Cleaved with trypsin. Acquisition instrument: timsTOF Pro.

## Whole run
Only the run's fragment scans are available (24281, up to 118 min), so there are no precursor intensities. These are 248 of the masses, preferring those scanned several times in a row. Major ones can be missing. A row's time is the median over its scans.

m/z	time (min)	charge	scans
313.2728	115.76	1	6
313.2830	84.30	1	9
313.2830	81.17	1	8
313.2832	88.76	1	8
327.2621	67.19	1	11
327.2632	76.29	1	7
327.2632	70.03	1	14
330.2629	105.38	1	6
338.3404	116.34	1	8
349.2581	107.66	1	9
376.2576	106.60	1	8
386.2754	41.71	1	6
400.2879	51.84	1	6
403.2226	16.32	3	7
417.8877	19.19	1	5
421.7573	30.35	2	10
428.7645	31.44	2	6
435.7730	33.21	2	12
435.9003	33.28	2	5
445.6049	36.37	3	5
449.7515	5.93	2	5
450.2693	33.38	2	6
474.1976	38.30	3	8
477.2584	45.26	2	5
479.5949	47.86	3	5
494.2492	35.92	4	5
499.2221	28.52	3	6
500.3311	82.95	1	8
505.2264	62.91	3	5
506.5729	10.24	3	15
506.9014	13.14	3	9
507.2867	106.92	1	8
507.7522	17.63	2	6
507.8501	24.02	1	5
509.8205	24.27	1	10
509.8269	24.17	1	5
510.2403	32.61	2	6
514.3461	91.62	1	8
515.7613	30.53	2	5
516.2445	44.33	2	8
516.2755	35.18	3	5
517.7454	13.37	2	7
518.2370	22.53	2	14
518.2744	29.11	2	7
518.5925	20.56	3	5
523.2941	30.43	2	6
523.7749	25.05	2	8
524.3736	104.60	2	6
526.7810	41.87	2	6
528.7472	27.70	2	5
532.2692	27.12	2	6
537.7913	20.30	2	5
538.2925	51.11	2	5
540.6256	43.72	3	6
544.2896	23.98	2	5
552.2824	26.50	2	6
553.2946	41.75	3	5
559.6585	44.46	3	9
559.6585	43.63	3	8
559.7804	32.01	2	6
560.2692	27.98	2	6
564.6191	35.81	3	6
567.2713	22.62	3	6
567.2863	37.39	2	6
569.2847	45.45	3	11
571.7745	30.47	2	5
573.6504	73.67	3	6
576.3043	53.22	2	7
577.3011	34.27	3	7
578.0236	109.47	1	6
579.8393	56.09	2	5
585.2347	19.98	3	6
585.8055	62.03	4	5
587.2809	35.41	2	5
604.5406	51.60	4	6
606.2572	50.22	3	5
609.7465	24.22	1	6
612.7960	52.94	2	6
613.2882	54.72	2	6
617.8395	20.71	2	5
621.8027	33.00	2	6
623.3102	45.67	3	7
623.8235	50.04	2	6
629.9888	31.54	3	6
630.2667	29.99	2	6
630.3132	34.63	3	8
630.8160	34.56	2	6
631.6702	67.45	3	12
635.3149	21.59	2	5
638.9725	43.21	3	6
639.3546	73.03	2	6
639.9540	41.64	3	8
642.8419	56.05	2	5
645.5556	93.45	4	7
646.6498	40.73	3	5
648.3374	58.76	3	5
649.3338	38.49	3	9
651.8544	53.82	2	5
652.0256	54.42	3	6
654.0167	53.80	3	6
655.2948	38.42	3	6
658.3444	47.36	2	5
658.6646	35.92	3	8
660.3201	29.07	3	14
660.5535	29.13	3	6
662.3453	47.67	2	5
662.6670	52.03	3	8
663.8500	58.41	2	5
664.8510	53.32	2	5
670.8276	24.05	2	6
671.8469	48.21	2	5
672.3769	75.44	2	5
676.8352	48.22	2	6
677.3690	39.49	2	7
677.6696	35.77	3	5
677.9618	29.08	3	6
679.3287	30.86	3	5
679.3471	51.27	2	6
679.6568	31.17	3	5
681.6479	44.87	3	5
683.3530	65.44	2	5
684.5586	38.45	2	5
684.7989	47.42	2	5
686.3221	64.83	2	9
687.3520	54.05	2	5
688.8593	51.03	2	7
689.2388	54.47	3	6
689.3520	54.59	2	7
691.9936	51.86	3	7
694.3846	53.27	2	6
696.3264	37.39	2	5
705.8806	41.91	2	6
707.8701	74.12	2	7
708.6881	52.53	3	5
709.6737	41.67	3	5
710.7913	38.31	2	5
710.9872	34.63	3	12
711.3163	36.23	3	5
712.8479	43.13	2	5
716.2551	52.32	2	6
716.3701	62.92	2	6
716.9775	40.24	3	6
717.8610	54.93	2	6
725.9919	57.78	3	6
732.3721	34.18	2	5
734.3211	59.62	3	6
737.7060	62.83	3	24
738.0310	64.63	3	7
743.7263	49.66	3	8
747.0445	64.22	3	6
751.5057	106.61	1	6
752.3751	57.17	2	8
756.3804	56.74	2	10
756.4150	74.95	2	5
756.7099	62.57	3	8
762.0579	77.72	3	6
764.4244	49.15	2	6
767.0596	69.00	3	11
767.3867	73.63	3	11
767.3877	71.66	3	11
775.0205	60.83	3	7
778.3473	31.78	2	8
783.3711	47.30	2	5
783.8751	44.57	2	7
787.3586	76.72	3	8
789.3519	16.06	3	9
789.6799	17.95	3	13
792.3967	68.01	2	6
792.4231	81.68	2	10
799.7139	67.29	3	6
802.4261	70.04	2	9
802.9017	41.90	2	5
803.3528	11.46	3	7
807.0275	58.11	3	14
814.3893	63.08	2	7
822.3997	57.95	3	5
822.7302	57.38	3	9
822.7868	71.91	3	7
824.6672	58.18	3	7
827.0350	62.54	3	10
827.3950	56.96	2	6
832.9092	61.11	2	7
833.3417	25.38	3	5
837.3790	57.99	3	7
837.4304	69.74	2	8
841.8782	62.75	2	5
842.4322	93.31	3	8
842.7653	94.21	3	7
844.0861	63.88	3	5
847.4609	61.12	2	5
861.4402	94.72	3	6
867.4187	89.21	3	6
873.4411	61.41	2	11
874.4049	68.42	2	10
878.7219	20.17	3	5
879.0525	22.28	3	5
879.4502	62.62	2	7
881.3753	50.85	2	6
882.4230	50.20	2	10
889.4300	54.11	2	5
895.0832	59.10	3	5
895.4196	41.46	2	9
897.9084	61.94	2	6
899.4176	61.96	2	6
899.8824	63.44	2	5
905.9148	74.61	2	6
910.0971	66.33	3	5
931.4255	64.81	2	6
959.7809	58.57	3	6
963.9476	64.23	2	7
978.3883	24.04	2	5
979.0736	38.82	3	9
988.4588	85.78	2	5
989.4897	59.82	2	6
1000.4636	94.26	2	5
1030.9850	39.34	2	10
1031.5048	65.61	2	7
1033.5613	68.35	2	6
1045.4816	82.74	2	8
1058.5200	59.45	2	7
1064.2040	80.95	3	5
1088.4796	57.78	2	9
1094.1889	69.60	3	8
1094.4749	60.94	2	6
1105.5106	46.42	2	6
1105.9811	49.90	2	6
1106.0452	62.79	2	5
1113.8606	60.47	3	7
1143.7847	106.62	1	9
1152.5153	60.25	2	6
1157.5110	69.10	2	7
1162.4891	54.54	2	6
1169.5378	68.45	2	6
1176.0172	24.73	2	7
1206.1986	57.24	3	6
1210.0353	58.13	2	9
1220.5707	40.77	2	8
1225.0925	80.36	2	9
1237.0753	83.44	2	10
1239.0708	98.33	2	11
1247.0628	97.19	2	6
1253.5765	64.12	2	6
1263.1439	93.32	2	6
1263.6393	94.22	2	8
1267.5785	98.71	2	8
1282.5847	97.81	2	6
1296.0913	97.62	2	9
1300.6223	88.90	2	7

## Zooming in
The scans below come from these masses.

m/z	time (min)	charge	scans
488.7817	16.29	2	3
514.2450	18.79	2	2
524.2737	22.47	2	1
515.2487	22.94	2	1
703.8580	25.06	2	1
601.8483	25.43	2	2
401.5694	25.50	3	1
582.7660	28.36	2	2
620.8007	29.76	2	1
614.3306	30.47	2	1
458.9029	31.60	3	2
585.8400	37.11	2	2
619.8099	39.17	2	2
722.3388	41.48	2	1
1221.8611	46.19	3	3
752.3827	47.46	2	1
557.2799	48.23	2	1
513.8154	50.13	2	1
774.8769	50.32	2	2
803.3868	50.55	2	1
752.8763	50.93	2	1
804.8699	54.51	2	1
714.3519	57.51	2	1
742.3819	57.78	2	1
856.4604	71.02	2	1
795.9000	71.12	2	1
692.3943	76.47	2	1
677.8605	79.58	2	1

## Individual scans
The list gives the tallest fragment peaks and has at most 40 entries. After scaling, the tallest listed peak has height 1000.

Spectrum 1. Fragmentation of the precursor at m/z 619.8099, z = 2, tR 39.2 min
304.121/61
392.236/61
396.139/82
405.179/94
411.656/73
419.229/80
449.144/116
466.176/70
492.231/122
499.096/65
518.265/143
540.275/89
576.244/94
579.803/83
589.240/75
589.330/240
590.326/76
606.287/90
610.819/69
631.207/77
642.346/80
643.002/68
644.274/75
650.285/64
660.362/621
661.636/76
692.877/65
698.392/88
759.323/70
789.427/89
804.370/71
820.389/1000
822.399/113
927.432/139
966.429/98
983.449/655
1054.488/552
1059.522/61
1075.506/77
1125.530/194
ID: LAAYC(cam)AALTER - confident, 99%
Fragment assignments:
| m/z | ion |
|---|---|
| 589.330 | y5 |
| 660.362 | y6 |
| 820.389 | y7 |
| 983.449 | y8 |
| 492.231 | y8^2 |
| 1054.488 | y9 |
| 1125.530 | y10 |
| 419.229 | b4 |
| 650.285 | b6 |
| 642.346 | y6-18 |
| 966.429 | y8-17 |

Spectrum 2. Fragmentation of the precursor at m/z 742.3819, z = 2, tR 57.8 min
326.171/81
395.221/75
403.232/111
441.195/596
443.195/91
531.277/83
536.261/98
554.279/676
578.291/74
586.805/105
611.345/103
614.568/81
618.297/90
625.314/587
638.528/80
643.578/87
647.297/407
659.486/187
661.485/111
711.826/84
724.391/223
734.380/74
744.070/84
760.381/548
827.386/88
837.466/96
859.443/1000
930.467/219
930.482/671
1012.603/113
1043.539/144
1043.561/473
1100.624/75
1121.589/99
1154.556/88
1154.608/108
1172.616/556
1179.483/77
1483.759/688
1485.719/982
ID: DPVEIAVIEDGQAK - confident, 99%
Fragment assignments:
| m/z | ion |
|---|---|
| 403.232 | y4 |
| 647.297 | y6 |
| 760.381 | y7 |
| 859.443 | y8 |
| 930.482 | y9 |
| 1043.561 | y10 |
| 1172.616 | y11 |
| 586.805 | y11^2 |
| 441.195 | b4 |
| 554.279 | b5 |
| 625.314 | b6 |
| 724.391 | b7 |
| 837.466 | b8 |
| 1154.608 | y11-18 |
| 578.291 | y11-17^2 |
| 536.261 | b5-18 |
| 1483.759 | precursor |
| 326.171 | internal PVE |

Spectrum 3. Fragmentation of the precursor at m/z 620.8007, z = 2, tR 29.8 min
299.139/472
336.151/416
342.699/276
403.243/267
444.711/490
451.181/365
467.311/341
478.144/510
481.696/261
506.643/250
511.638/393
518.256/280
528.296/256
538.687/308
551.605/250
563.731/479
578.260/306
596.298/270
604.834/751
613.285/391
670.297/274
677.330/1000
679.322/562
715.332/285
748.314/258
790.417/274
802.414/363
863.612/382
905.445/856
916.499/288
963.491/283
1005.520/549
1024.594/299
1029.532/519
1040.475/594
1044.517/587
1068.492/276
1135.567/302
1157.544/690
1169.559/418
ID: ATYDLVQM(ox)QR - confident, 99%
Fragment assignments:
| m/z | ion |
|---|---|
| 578.260 | y4 |
| 677.330 | y5 |
| 790.417 | y6 |
| 905.445 | y7 |
| 1068.492 | y8 |
| 1169.559 | y9 |
| 336.151 | b3 |
| 451.181 | b4 |
| 444.711 | y7-17^2 |

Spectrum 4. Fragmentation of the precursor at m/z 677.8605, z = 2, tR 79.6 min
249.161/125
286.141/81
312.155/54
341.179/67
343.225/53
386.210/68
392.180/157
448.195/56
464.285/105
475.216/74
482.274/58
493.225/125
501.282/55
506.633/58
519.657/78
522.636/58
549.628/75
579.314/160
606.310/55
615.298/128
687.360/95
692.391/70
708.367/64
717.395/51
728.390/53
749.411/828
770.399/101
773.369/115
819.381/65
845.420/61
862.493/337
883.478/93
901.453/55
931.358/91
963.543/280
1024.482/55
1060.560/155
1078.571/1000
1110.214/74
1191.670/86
ID: YIDTLGLDVFAK - confident, 99%
Fragment assignments:
| m/z | ion |
|---|---|
| 464.285 | y4 |
| 579.314 | y5 |
| 692.391 | y6 |
| 749.411 | y7 |
| 862.493 | y8 |
| 963.543 | y9 |
| 482.274 | y9^2 |
| 1078.571 | y10 |
| 1191.670 | y11 |
| 392.180 | b3 |
| 493.225 | b4 |
| 606.310 | b5 |
| 1060.560 | y10-18 |
| 475.216 | b4-18 |
| 249.161 | a2 |

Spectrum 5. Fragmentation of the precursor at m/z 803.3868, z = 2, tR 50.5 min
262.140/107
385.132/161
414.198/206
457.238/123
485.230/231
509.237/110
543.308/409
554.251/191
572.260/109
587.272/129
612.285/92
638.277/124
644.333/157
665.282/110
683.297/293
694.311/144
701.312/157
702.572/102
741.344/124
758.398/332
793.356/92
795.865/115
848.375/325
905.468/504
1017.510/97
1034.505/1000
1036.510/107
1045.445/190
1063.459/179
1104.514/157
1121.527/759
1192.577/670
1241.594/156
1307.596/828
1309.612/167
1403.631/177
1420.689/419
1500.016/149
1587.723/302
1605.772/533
ID: (cam)-GAIDASEFSQPAIDK - leaning, 65%
Fragment assignments:
| m/z | ion |
|---|---|
| 262.140 | y2 |
| 543.308 | y5 |
| 758.398 | y7 |
| 905.468 | y8 |
| 1034.505 | y9 |
| 1121.527 | y10 |
| 1192.577 | y11 |
| 1307.596 | y12 |
| 1420.689 | y13 |
| 414.198 | b4 |
| 485.230 | b5 |
| 572.260 | b6 |
| 701.312 | b7 |
| 848.375 | b8 |
| 1063.459 | b10 |
| 509.237 | y9-17^2 |
| 1104.514 | y10-17 |
| 1403.631 | y13-17 |
| 554.251 | b6-18 |
| 683.297 | b7-18 |
| 1045.445 | b10-18 |
| 457.238 | a5 |
| 1605.772 | precursor |

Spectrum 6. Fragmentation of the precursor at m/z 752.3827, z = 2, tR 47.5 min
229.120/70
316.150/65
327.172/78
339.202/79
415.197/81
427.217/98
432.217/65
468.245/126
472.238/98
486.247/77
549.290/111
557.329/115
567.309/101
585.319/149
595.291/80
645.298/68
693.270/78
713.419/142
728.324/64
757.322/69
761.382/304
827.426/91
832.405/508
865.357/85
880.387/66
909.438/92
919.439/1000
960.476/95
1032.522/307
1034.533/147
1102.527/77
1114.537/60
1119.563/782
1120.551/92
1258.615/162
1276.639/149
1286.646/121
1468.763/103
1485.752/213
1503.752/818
ID: LDGVSISATDINGNK - confident, 99%
Fragment assignments:
| m/z | ion |
|---|---|
| 432.217 | y4 |
| 761.382 | y7 |
| 832.405 | y8 |
| 919.439 | y9 |
| 1032.522 | y10 |
| 1119.563 | y11 |
| 229.120 | b2 |
| 472.238 | b5 |
| 585.319 | b6 |
| 415.197 | y4-17 |
| 1102.527 | y11-17 |
| 1258.615 | y13-17 |
| 567.309 | b6-18 |
| 557.329 | a6 |
| 1503.752 | precursor |

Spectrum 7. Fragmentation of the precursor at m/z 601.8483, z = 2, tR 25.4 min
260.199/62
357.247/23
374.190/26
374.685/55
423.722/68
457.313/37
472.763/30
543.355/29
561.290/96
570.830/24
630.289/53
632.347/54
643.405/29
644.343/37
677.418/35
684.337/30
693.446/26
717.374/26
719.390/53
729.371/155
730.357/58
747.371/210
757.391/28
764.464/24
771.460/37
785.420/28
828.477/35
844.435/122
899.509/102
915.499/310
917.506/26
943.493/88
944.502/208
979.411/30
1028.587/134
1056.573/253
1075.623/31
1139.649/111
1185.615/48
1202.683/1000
ID: FRQEVSPVIK - confident, 99%
Fragment assignments:
| m/z | ion |
|---|---|
| 260.199 | y2 |
| 543.355 | y5 |
| 771.460 | y7 |
| 899.509 | y8 |
| 747.371 | b6 |
| 374.190 | b6^2 |
| 844.435 | b7 |
| 943.493 | b8 |
| 1056.573 | b9 |
| 729.371 | b6-18 |
| 730.357 | b6-17 |
| 915.499 | a8 |
| 1028.587 | a9 |
| 1202.683 | precursor |

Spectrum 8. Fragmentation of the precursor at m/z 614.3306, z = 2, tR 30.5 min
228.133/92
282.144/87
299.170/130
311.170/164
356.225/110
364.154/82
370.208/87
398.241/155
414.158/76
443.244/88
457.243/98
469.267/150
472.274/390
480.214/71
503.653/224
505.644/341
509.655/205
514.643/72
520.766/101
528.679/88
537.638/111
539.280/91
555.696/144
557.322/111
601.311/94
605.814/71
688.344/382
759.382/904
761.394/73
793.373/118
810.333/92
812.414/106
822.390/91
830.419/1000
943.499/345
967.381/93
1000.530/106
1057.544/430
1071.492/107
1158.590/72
ID: AVNLAASEPVEK - confident, 99%
Fragment assignments:
| m/z | ion |
|---|---|
| 472.274 | y4 |
| 601.311 | y5 |
| 688.344 | y6 |
| 759.382 | y7 |
| 830.419 | y8 |
| 943.499 | y9 |
| 1057.544 | y10 |
| 398.241 | b4 |
| 469.267 | b5 |
| 812.414 | y8-18 |
| 520.766 | y10-17^2 |
| 605.814 | precursor-17^2 |
| 228.133 | internal NL |
| 299.170 | internal NLA |
| 370.208 | internal NLAA |

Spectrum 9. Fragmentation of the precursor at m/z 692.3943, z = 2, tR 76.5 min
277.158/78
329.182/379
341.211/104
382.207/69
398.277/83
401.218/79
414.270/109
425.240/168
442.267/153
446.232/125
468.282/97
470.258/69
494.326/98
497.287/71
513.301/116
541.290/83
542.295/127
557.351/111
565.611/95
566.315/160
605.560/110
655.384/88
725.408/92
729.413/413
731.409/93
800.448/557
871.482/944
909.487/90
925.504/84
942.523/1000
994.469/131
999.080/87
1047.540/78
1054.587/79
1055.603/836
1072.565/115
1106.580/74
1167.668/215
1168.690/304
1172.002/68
ID: TNILAAAGLLDPSK - confident, 99%
Fragment assignments:
| m/z | ion |
|---|---|
| 446.232 | y4 |
| 729.413 | y7 |
| 800.448 | y8 |
| 871.482 | y9 |
| 942.523 | y10 |
| 1055.603 | y11 |
| 1168.690 | y12 |
| 329.182 | b3 |
| 442.267 | b4 |
| 513.301 | b5 |
| 655.384 | b7 |
| 541.290 | y5-18 |
| 925.504 | y10-17 |
| 425.240 | b4-17 |
| 414.270 | a4 |

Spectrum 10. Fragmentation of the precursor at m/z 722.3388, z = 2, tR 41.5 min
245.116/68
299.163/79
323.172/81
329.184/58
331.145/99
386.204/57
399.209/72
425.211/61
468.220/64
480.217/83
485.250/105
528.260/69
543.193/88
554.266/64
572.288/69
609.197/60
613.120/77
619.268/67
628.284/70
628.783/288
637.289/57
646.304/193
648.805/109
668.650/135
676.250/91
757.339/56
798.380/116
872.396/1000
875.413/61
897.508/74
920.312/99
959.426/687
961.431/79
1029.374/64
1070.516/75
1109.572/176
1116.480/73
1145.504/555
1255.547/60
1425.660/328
ID: GLQWSPEPSEADK - fairly confident, 90%
Fragment assignments:
| m/z | ion |
|---|---|
| 646.304 | y6 |
| 872.396 | y8 |
| 959.426 | y9 |
| 480.217 | y9^2 |
| 1145.504 | y10 |
| 637.289 | y11^2 |
| 485.250 | b4 |
| 572.288 | b5 |
| 798.380 | b7 |
| 245.116 | y2-17 |
| 628.284 | y6-18 |
| 757.339 | y7-18 |
| 1255.547 | y11-18 |
| 628.783 | y11-17^2 |
| 468.220 | b4-17 |
| 554.266 | b5-18 |

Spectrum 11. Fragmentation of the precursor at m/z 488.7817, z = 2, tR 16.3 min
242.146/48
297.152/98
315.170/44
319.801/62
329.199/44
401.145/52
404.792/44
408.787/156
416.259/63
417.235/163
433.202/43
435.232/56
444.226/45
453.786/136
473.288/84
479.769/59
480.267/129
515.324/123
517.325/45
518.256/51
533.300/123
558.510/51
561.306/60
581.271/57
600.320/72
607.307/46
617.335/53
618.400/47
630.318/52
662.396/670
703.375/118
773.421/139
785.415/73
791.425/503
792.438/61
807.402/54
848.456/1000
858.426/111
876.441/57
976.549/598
ID: KGEFVAAVR - confident, 99%
Fragment assignments:
| m/z | ion |
|---|---|
| 416.259 | y4 |
| 515.324 | y5 |
| 662.396 | y6 |
| 848.456 | y8 |
| 315.170 | b3 |
| 561.306 | b5 |
| 703.375 | b7 |
| 773.421 | y7-18 |
| 297.152 | b3-18 |
| 444.226 | b4-18 |
| 785.415 | b8-17 |
| 479.769 | precursor-18^2 |
| 480.267 | precursor-17^2 |
| 976.549 | precursor |

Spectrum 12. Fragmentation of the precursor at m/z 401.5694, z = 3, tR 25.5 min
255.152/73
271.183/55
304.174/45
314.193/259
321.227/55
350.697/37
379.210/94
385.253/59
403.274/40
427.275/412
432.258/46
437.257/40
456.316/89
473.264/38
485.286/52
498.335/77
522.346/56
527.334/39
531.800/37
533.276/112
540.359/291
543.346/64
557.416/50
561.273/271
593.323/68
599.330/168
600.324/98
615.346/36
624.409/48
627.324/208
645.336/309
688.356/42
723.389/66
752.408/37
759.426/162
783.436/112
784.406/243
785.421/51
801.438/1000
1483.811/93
ID: FRQEVSPVIK - fairly confident, 90%
Fragment assignments:
| m/z | ion |
|---|---|
| 456.316 | y4 |
| 543.346 | y5 |
| 304.174 | b2 |
| 561.273 | b4 |
| 624.409 | y6-18 |

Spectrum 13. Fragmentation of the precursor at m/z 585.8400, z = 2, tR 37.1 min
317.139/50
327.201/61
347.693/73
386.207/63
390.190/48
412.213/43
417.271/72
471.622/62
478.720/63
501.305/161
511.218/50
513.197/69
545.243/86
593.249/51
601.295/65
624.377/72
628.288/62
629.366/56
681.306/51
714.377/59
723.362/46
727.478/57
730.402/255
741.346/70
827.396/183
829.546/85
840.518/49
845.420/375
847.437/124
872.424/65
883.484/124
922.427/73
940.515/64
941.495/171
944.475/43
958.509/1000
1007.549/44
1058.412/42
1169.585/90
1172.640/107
ID: IVLDTQSPVAK - confident, 99%
Fragment assignments:
| m/z | ion |
|---|---|
| 501.305 | y5 |
| 629.366 | y6 |
| 730.402 | y7 |
| 845.420 | y8 |
| 958.509 | y9 |
| 940.515 | y9-18 |
| 941.495 | y9-17 |
| 1007.549 | b10-17 |
| 412.213 | internal QSPV |

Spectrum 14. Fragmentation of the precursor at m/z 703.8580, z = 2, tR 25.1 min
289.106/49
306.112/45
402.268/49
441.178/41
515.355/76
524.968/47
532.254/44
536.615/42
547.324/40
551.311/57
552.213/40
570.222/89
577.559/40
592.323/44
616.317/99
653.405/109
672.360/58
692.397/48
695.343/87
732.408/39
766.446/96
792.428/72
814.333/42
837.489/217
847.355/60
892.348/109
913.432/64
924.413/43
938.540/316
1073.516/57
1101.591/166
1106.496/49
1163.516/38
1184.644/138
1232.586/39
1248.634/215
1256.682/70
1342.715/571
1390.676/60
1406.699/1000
ID: SAM(ox)YTANHLVGVK - confident, 99%
Fragment assignments:
| m/z | ion |
|---|---|
| 402.268 | y4 |
| 515.355 | y5 |
| 766.446 | y7 |
| 837.489 | y8 |
| 938.540 | y9 |
| 1101.591 | y10 |
| 551.311 | y10^2 |
| 1248.634 | y11 |
| 306.112 | b3 |
| 570.222 | b5 |
| 892.348 | b8 |
| 1184.644 | y11-64 |
| 616.317 | y11-17^2 |
| 552.213 | b5-18 |
| 695.343 | precursor-17^2 |
| 1406.699 | precursor |

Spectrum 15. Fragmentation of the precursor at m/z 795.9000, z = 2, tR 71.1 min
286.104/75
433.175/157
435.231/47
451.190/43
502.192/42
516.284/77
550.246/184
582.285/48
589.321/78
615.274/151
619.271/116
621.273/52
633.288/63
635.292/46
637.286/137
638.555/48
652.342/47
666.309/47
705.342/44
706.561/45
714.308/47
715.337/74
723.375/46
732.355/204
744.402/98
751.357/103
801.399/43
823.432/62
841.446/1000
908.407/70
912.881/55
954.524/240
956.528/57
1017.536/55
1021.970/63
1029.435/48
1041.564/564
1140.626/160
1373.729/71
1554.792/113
ID: DTSFVSLPGGNLEVR - fairly confident, 90%
Fragment assignments:
| m/z | ion |
|---|---|
| 744.402 | y7 |
| 841.446 | y8 |
| 954.524 | y9 |
| 1041.564 | y10 |
| 1140.626 | y11 |
| 451.190 | b4 |
| 550.246 | b5 |
| 637.286 | b6 |
| 823.432 | y8-18 |
| 286.104 | b3-18 |
| 433.175 | b4-18 |
| 619.271 | b6-18 |
| 732.355 | b7-18 |

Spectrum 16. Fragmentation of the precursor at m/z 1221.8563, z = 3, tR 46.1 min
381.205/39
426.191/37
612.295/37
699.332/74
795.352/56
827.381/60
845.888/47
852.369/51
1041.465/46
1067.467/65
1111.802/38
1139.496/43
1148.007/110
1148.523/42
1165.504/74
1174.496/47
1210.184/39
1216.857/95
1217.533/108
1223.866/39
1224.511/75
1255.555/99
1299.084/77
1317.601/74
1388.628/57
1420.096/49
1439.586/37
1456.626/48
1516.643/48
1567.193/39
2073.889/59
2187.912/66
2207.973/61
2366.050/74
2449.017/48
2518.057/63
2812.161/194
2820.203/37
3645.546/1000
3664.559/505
ID: DISQSTGYSQSSGASGAYNNVNSATSSNTGASSGSFSK - fairly confident, 90%
Fragment assignments:
| m/z | ion |
|---|---|
| 612.295 | y6 |
| 699.332 | y7 |
| 827.381 | y9 |
| 1317.601 | y14 |
| 1388.628 | y15 |
| 795.352 | y17^2 |
| 2207.973 | y23 |
| 1148.007 | y24^2 |
| 2366.050 | y25 |
| 1255.555 | y27^2 |
| 1299.084 | y28^2 |
| 1516.643 | y32^2 |
| 1567.193 | y33^2 |
| 852.369 | b8 |
| 1067.467 | b10 |
| 1456.626 | b15 |
| 1139.496 | y24-17^2 |
| 426.191 | b4-18 |
| 1224.511 | b12-17 |
| 1439.586 | b15-17 |
| 2518.057 | b26-17 |
| 2820.203 | b29-17 |

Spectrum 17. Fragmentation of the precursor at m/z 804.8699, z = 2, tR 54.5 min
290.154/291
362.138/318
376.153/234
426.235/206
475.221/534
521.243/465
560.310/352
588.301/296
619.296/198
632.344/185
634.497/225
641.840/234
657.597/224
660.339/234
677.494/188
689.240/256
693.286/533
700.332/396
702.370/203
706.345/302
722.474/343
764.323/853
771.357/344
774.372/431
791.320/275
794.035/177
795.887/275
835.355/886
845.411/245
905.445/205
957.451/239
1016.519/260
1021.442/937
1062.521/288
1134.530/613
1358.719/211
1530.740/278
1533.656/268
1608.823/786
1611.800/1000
ID: VM(ox)DLIWAAGDM(ox)QAR - confident, 99%
Fragment assignments:
| m/z | ion |
|---|---|
| 521.243 | y4 |
| 693.286 | y6 |
| 764.323 | y7 |
| 835.355 | y8 |
| 1021.442 | y9 |
| 1134.530 | y10 |
| 362.138 | b3 |
| 475.221 | b4 |
| 588.301 | b5 |
| 774.372 | b6 |
| 845.411 | b7 |
| 700.332 | y7-64 |
| 795.887 | precursor-18^2 |

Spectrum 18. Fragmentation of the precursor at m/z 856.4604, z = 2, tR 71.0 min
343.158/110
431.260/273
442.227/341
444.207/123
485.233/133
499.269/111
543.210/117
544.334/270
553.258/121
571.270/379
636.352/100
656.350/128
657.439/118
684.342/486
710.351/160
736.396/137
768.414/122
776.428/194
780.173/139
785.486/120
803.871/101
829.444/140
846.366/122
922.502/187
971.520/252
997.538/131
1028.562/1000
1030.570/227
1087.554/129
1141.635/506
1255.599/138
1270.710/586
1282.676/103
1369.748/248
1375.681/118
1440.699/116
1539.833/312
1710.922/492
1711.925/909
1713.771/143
ID: GDLGVEIGDAQLIGVQK - fairly confident, 90%
Fragment assignments:
| m/z | ion |
|---|---|
| 431.260 | y4 |
| 657.439 | y6 |
| 785.486 | y7 |
| 1028.562 | y10 |
| 1141.635 | y11 |
| 1270.710 | y12 |
| 1369.748 | y13 |
| 343.158 | b4 |
| 442.227 | b5 |
| 571.270 | b6 |
| 553.258 | b6-18 |
| 1711.925 | precursor |

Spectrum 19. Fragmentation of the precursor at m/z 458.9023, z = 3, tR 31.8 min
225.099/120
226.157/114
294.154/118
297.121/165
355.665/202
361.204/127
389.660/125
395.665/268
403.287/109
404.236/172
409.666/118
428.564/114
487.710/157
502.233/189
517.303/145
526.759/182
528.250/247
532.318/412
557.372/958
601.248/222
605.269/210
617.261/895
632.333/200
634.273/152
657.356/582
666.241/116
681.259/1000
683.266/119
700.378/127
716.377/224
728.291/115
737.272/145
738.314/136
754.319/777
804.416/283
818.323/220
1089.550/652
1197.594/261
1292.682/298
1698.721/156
ID: RM(ox)FDDHVGILR - fairly confident, 90%
Fragment assignments:
| m/z | ion |
|---|---|
| 557.372 | y5 |
| 681.259 | b5 |
| 818.323 | b6 |
| 409.666 | b6^2 |
| 487.710 | b8^2 |
| 294.154 | internal HVG |

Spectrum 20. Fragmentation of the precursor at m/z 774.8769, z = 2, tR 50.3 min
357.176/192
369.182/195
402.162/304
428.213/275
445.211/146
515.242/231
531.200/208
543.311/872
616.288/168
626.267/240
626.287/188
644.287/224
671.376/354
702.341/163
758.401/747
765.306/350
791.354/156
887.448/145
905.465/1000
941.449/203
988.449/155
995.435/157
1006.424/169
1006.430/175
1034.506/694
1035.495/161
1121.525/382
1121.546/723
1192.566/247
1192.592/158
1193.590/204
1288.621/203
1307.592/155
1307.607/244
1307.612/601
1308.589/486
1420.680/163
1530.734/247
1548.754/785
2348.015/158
ID: GAIDASEFSQPAIDK - confident, 99%
Fragment assignments:
| m/z | ion |
|---|---|
| 543.311 | y5 |
| 671.376 | y6 |
| 758.401 | y7 |
| 905.465 | y8 |
| 1034.506 | y9 |
| 1121.546 | y10 |
| 1192.592 | y11 |
| 1307.612 | y12 |
| 1420.680 | y13 |
| 357.176 | b4 |
| 428.213 | b5 |
| 515.242 | b6 |
| 644.287 | b7 |
| 791.354 | b8 |
| 1006.430 | b10 |
| 887.448 | y8-18 |
| 702.341 | y13-17^2 |
| 626.287 | b7-18 |
| 988.449 | b10-18 |
| 616.288 | a7 |
| 1548.754 | precursor |
| 1193.590 | y11 isotope |

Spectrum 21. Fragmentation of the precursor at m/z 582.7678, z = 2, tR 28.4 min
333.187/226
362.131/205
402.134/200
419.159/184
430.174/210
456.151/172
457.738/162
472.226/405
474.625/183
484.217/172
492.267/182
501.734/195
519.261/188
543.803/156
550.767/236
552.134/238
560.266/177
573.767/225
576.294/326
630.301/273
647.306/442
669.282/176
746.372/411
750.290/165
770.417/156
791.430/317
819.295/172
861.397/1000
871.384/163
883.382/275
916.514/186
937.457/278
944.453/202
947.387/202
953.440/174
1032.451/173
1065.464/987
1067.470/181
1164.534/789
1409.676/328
ID: VGM(ox)DVQWDAK - confident, 99%
Fragment assignments:
| m/z | ion |
|---|---|
| 519.261 | y4 |
| 647.306 | y5 |
| 746.372 | y6 |
| 861.397 | y7 |
| 1065.464 | y9 |
| 419.159 | b4 |
| 947.387 | b8 |
| 550.767 | precursor-64^2 |
| 573.767 | precursor-18^2 |
| 1164.534 | precursor |

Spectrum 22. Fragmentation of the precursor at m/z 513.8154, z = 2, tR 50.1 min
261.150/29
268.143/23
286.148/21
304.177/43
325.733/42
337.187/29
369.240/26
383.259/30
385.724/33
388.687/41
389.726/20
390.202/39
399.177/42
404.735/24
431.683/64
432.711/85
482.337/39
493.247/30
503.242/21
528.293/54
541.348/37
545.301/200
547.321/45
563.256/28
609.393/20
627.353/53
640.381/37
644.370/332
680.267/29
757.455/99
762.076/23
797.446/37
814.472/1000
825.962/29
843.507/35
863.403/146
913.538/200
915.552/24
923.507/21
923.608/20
ID: LVGLVLEQR - confident, 99%
Fragment assignments:
| m/z | ion |
|---|---|
| 545.301 | y4 |
| 644.370 | y5 |
| 757.455 | y6 |
| 814.472 | y7 |
| 913.538 | y8 |
| 383.259 | b4 |
| 482.337 | b5 |
| 286.148 | y2-17 |
| 627.353 | y5-17 |
| 797.446 | y7-17 |

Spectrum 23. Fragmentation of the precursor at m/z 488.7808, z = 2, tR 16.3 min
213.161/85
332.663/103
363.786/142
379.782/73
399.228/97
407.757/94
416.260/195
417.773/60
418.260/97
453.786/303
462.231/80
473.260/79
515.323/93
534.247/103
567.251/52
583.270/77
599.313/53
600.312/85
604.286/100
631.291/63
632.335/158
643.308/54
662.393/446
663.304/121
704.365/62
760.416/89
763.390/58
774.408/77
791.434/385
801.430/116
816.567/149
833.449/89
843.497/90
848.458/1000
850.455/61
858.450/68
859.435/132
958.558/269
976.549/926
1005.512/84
Same precursor as scan 11 and at about the same time. Shared peaks include scan 11's y4, y5, y6 and y8.
ID: KGEFVAAVR - confident, 99%
Fragment assignments:
| m/z | ion |
|---|---|
| 416.260 | y4 |
| 515.323 | y5 |
| 662.393 | y6 |
| 791.434 | y7 |
| 848.458 | y8 |
| 462.231 | b4 |
| 632.335 | b6 |
| 399.228 | y4-17 |
| 774.408 | y7-17 |
| 976.549 | precursor |

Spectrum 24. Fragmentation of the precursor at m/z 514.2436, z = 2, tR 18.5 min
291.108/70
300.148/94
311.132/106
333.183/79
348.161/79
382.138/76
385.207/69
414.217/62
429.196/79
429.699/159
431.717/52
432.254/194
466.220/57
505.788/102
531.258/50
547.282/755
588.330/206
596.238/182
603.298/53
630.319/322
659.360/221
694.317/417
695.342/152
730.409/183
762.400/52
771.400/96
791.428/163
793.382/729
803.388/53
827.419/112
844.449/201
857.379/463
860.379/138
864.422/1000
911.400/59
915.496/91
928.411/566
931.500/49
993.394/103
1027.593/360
ID: VAYM(ox)DVSAR - confident, 99%
Fragment assignments:
| m/z | ion |
|---|---|
| 333.183 | y3 |
| 432.254 | y4 |
| 547.282 | y5 |
| 694.317 | y6 |
| 857.379 | y7 |
| 429.196 | y7^2 |
| 928.411 | y8 |
| 596.238 | b5 |
| 630.319 | y6-64 |
| 793.382 | y7-64 |
| 864.422 | y8-64 |
| 911.400 | y8-17 |

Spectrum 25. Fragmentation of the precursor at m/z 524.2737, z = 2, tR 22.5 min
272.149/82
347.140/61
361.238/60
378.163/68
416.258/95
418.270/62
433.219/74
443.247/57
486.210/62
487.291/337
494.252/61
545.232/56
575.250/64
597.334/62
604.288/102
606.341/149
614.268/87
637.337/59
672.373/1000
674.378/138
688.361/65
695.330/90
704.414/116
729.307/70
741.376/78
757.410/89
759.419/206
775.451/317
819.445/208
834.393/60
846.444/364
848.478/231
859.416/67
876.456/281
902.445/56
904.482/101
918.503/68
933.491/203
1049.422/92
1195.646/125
ID: GGGGFGQAGAIR - confident, 99%
Fragment assignments:
| m/z | ion |
|---|---|
| 416.258 | y4 |
| 487.291 | y5 |
| 672.373 | y7 |
| 819.445 | y8 |
| 876.456 | y9 |
| 933.491 | y10 |
| 614.268 | b8-18 |

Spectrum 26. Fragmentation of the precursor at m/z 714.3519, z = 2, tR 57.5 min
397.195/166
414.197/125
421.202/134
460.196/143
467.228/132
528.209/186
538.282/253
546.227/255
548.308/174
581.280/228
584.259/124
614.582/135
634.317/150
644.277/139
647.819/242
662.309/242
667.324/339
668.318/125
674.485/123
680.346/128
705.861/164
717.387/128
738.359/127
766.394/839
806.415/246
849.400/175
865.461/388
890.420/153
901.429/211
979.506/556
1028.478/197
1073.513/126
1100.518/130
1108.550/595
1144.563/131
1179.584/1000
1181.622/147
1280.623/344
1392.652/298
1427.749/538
ID: FTAENVVEIDYK - confident, 99%
Fragment assignments:
| m/z | ion |
|---|---|
| 538.282 | y4 |
| 667.324 | y5 |
| 766.394 | y6 |
| 865.461 | y7 |
| 979.506 | y8 |
| 1108.550 | y9 |
| 1179.584 | y10 |
| 1280.623 | y11 |
| 662.309 | b6 |
| 890.420 | b8 |
| 1100.518 | b10-18 |
| 634.317 | a6 |
| 414.197 | internal AENV |

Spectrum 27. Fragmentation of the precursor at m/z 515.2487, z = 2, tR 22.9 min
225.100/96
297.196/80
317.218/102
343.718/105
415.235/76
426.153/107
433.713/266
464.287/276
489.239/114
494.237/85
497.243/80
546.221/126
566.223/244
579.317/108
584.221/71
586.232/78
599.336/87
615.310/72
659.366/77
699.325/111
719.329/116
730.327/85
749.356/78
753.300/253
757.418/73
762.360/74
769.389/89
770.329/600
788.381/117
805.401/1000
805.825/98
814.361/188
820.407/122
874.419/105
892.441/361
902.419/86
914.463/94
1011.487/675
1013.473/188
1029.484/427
ID: HSPEDFGIK - confident, 99%
Fragment assignments:
| m/z | ion |
|---|---|
| 317.218 | y3 |
| 464.287 | y4 |
| 579.317 | y5 |
| 805.401 | y7 |
| 892.441 | y8 |
| 225.100 | b2 |
| 566.223 | b5 |
| 788.381 | y7-17 |
| 874.419 | y8-18 |
| 546.221 | internal PEDFG |

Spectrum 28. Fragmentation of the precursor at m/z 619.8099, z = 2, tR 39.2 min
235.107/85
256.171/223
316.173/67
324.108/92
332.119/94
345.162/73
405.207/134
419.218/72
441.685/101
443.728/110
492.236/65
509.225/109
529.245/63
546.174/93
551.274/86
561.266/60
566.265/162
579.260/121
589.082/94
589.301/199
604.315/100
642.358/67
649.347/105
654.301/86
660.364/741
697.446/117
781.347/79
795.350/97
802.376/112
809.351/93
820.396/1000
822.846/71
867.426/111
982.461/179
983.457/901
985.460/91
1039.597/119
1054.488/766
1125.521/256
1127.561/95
Same precursor as scan 1 and at about the same time. The peaks in common include that scan's y6, y7, y8, y8^2, y9 and y10.
ID: LAAYC(cam)AALTER - confident, 99%
Fragment assignments:
| m/z | ion |
|---|---|
| 405.207 | y3 |
| 660.364 | y6 |
| 820.396 | y7 |
| 983.457 | y8 |
| 492.236 | y8^2 |
| 1054.488 | y9 |
| 1125.521 | y10 |
| 579.260 | b5 |
| 642.358 | y6-18 |
| 802.376 | y7-18 |
| 235.107 | internal AY |

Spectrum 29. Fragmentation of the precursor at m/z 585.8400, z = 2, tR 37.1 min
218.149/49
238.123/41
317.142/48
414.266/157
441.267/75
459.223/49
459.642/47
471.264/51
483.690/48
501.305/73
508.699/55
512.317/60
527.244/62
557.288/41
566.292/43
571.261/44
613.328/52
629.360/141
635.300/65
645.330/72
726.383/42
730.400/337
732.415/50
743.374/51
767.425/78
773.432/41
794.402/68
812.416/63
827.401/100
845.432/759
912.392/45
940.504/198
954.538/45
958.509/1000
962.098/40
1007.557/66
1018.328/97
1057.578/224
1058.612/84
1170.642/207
The same precursor as scan 13 and at about the same time. Shared peaks include scan 13's y5, y6, y7, y8 and y9.
ID: IVLDTQSPVAK - confident, 99%
Fragment assignments:
| m/z | ion |
|---|---|
| 218.149 | y2 |
| 414.266 | y4 |
| 501.305 | y5 |
| 629.360 | y6 |
| 730.400 | y7 |
| 845.432 | y8 |
| 958.509 | y9 |
| 1057.578 | y10 |
| 441.267 | b4 |
| 940.504 | y9-18 |
| 317.142 | internal TQS |

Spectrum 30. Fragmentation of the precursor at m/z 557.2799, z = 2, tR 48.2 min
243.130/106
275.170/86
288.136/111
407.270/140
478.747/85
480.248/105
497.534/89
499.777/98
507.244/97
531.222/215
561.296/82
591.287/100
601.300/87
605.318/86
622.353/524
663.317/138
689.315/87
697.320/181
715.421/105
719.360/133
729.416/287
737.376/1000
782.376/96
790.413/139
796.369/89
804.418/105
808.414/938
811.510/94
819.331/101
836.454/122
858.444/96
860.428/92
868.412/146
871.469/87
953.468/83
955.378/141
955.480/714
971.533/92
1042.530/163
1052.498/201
ID: ASFADQSFLK - confident, 99%
Fragment assignments:
| m/z | ion |
|---|---|
| 407.270 | y3 |
| 622.353 | y5 |
| 737.376 | y6 |
| 808.414 | y7 |
| 955.480 | y8 |
| 1042.530 | y9 |
| 605.318 | y5-17 |
| 719.360 | y6-18 |
| 790.413 | y7-18 |
| 288.136 | b3-18 |

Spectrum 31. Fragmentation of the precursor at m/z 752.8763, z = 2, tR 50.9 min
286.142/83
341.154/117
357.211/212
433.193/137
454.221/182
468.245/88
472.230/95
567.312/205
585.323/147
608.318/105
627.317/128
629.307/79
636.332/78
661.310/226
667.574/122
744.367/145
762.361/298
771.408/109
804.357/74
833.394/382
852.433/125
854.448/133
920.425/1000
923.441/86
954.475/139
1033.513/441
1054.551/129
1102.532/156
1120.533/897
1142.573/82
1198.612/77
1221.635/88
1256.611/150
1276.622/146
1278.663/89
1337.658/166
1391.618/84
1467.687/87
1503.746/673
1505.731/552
Compared with scan 6, the neutral mass is about 0.99 Da heavier. The peaks in common include that scan's b5 and b6. Shifted by that mass: scan 6's y4 to 433.193, y7 to 762.361, y8 to 833.394, y9 to 920.425, y10 to 1033.513.
ID: LDGVSISATDIN(deam)GNK - leaning, 75%; alternatively LDGVSISATDINGN(deam)K - doubtful, 20%
Fragment assignments, assuming the first:
| m/z | ion |
|---|---|
| 433.193 | y4 |
| 661.310 | y6 |
| 762.361 | y7 |
| 833.394 | y8 |
| 920.425 | y9 |
| 1033.513 | y10 |
| 1120.533 | y11 |
| 1276.622 | y13 |
| 286.142 | b3 |
| 472.230 | b5 |
| 585.323 | b6 |
| 1102.532 | y11-18 |
| 454.221 | b5-18 |
| 567.312 | b6-18 |
| 1054.551 | b11-18 |
| 744.367 | precursor-17^2 |
| 357.211 | internal GVSI |

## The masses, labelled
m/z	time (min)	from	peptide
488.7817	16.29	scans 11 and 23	KGEFVAAVR
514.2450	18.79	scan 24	VAYM(ox)DVSAR
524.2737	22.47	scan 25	GGGGFGQAGAIR
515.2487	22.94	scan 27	HSPEDFGIK
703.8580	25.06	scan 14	SAM(ox)YTANHLVGVK
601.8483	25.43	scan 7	FRQEVSPVIK
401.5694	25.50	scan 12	FRQEVSPVIK
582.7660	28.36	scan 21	VGM(ox)DVQWDAK
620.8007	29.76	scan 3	ATYDLVQM(ox)QR
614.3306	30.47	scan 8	AVNLAASEPVEK
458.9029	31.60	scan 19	RM(ox)FDDHVGILR
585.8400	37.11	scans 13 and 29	IVLDTQSPVAK
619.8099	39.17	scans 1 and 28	LAAYC(cam)AALTER
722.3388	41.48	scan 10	GLQWSPEPSEADK
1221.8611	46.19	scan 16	DISQSTGYSQSSGASGAYNNVNSATSSNTGASSGSFSK
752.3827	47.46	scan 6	LDGVSISATDINGNK
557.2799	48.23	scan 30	ASFADQSFLK
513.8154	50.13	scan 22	LVGLVLEQR
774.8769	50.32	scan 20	GAIDASEFSQPAIDK
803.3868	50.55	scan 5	(cam)-GAIDASEFSQPAIDK (uncertain)
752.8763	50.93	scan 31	LDGVSISATDIN(deam)GNK (site uncertain)
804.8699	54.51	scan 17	VM(ox)DLIWAAGDM(ox)QAR
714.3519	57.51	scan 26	FTAENVVEIDYK
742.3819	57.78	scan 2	DPVEIAVIEDGQAK
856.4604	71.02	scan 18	GDLGVEIGDAQLIGVQK
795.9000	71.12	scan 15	DTSFVSLPGGNLEVR
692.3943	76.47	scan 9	TNILAAAGLLDPSK
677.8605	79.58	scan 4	YIDTLGLDVFAK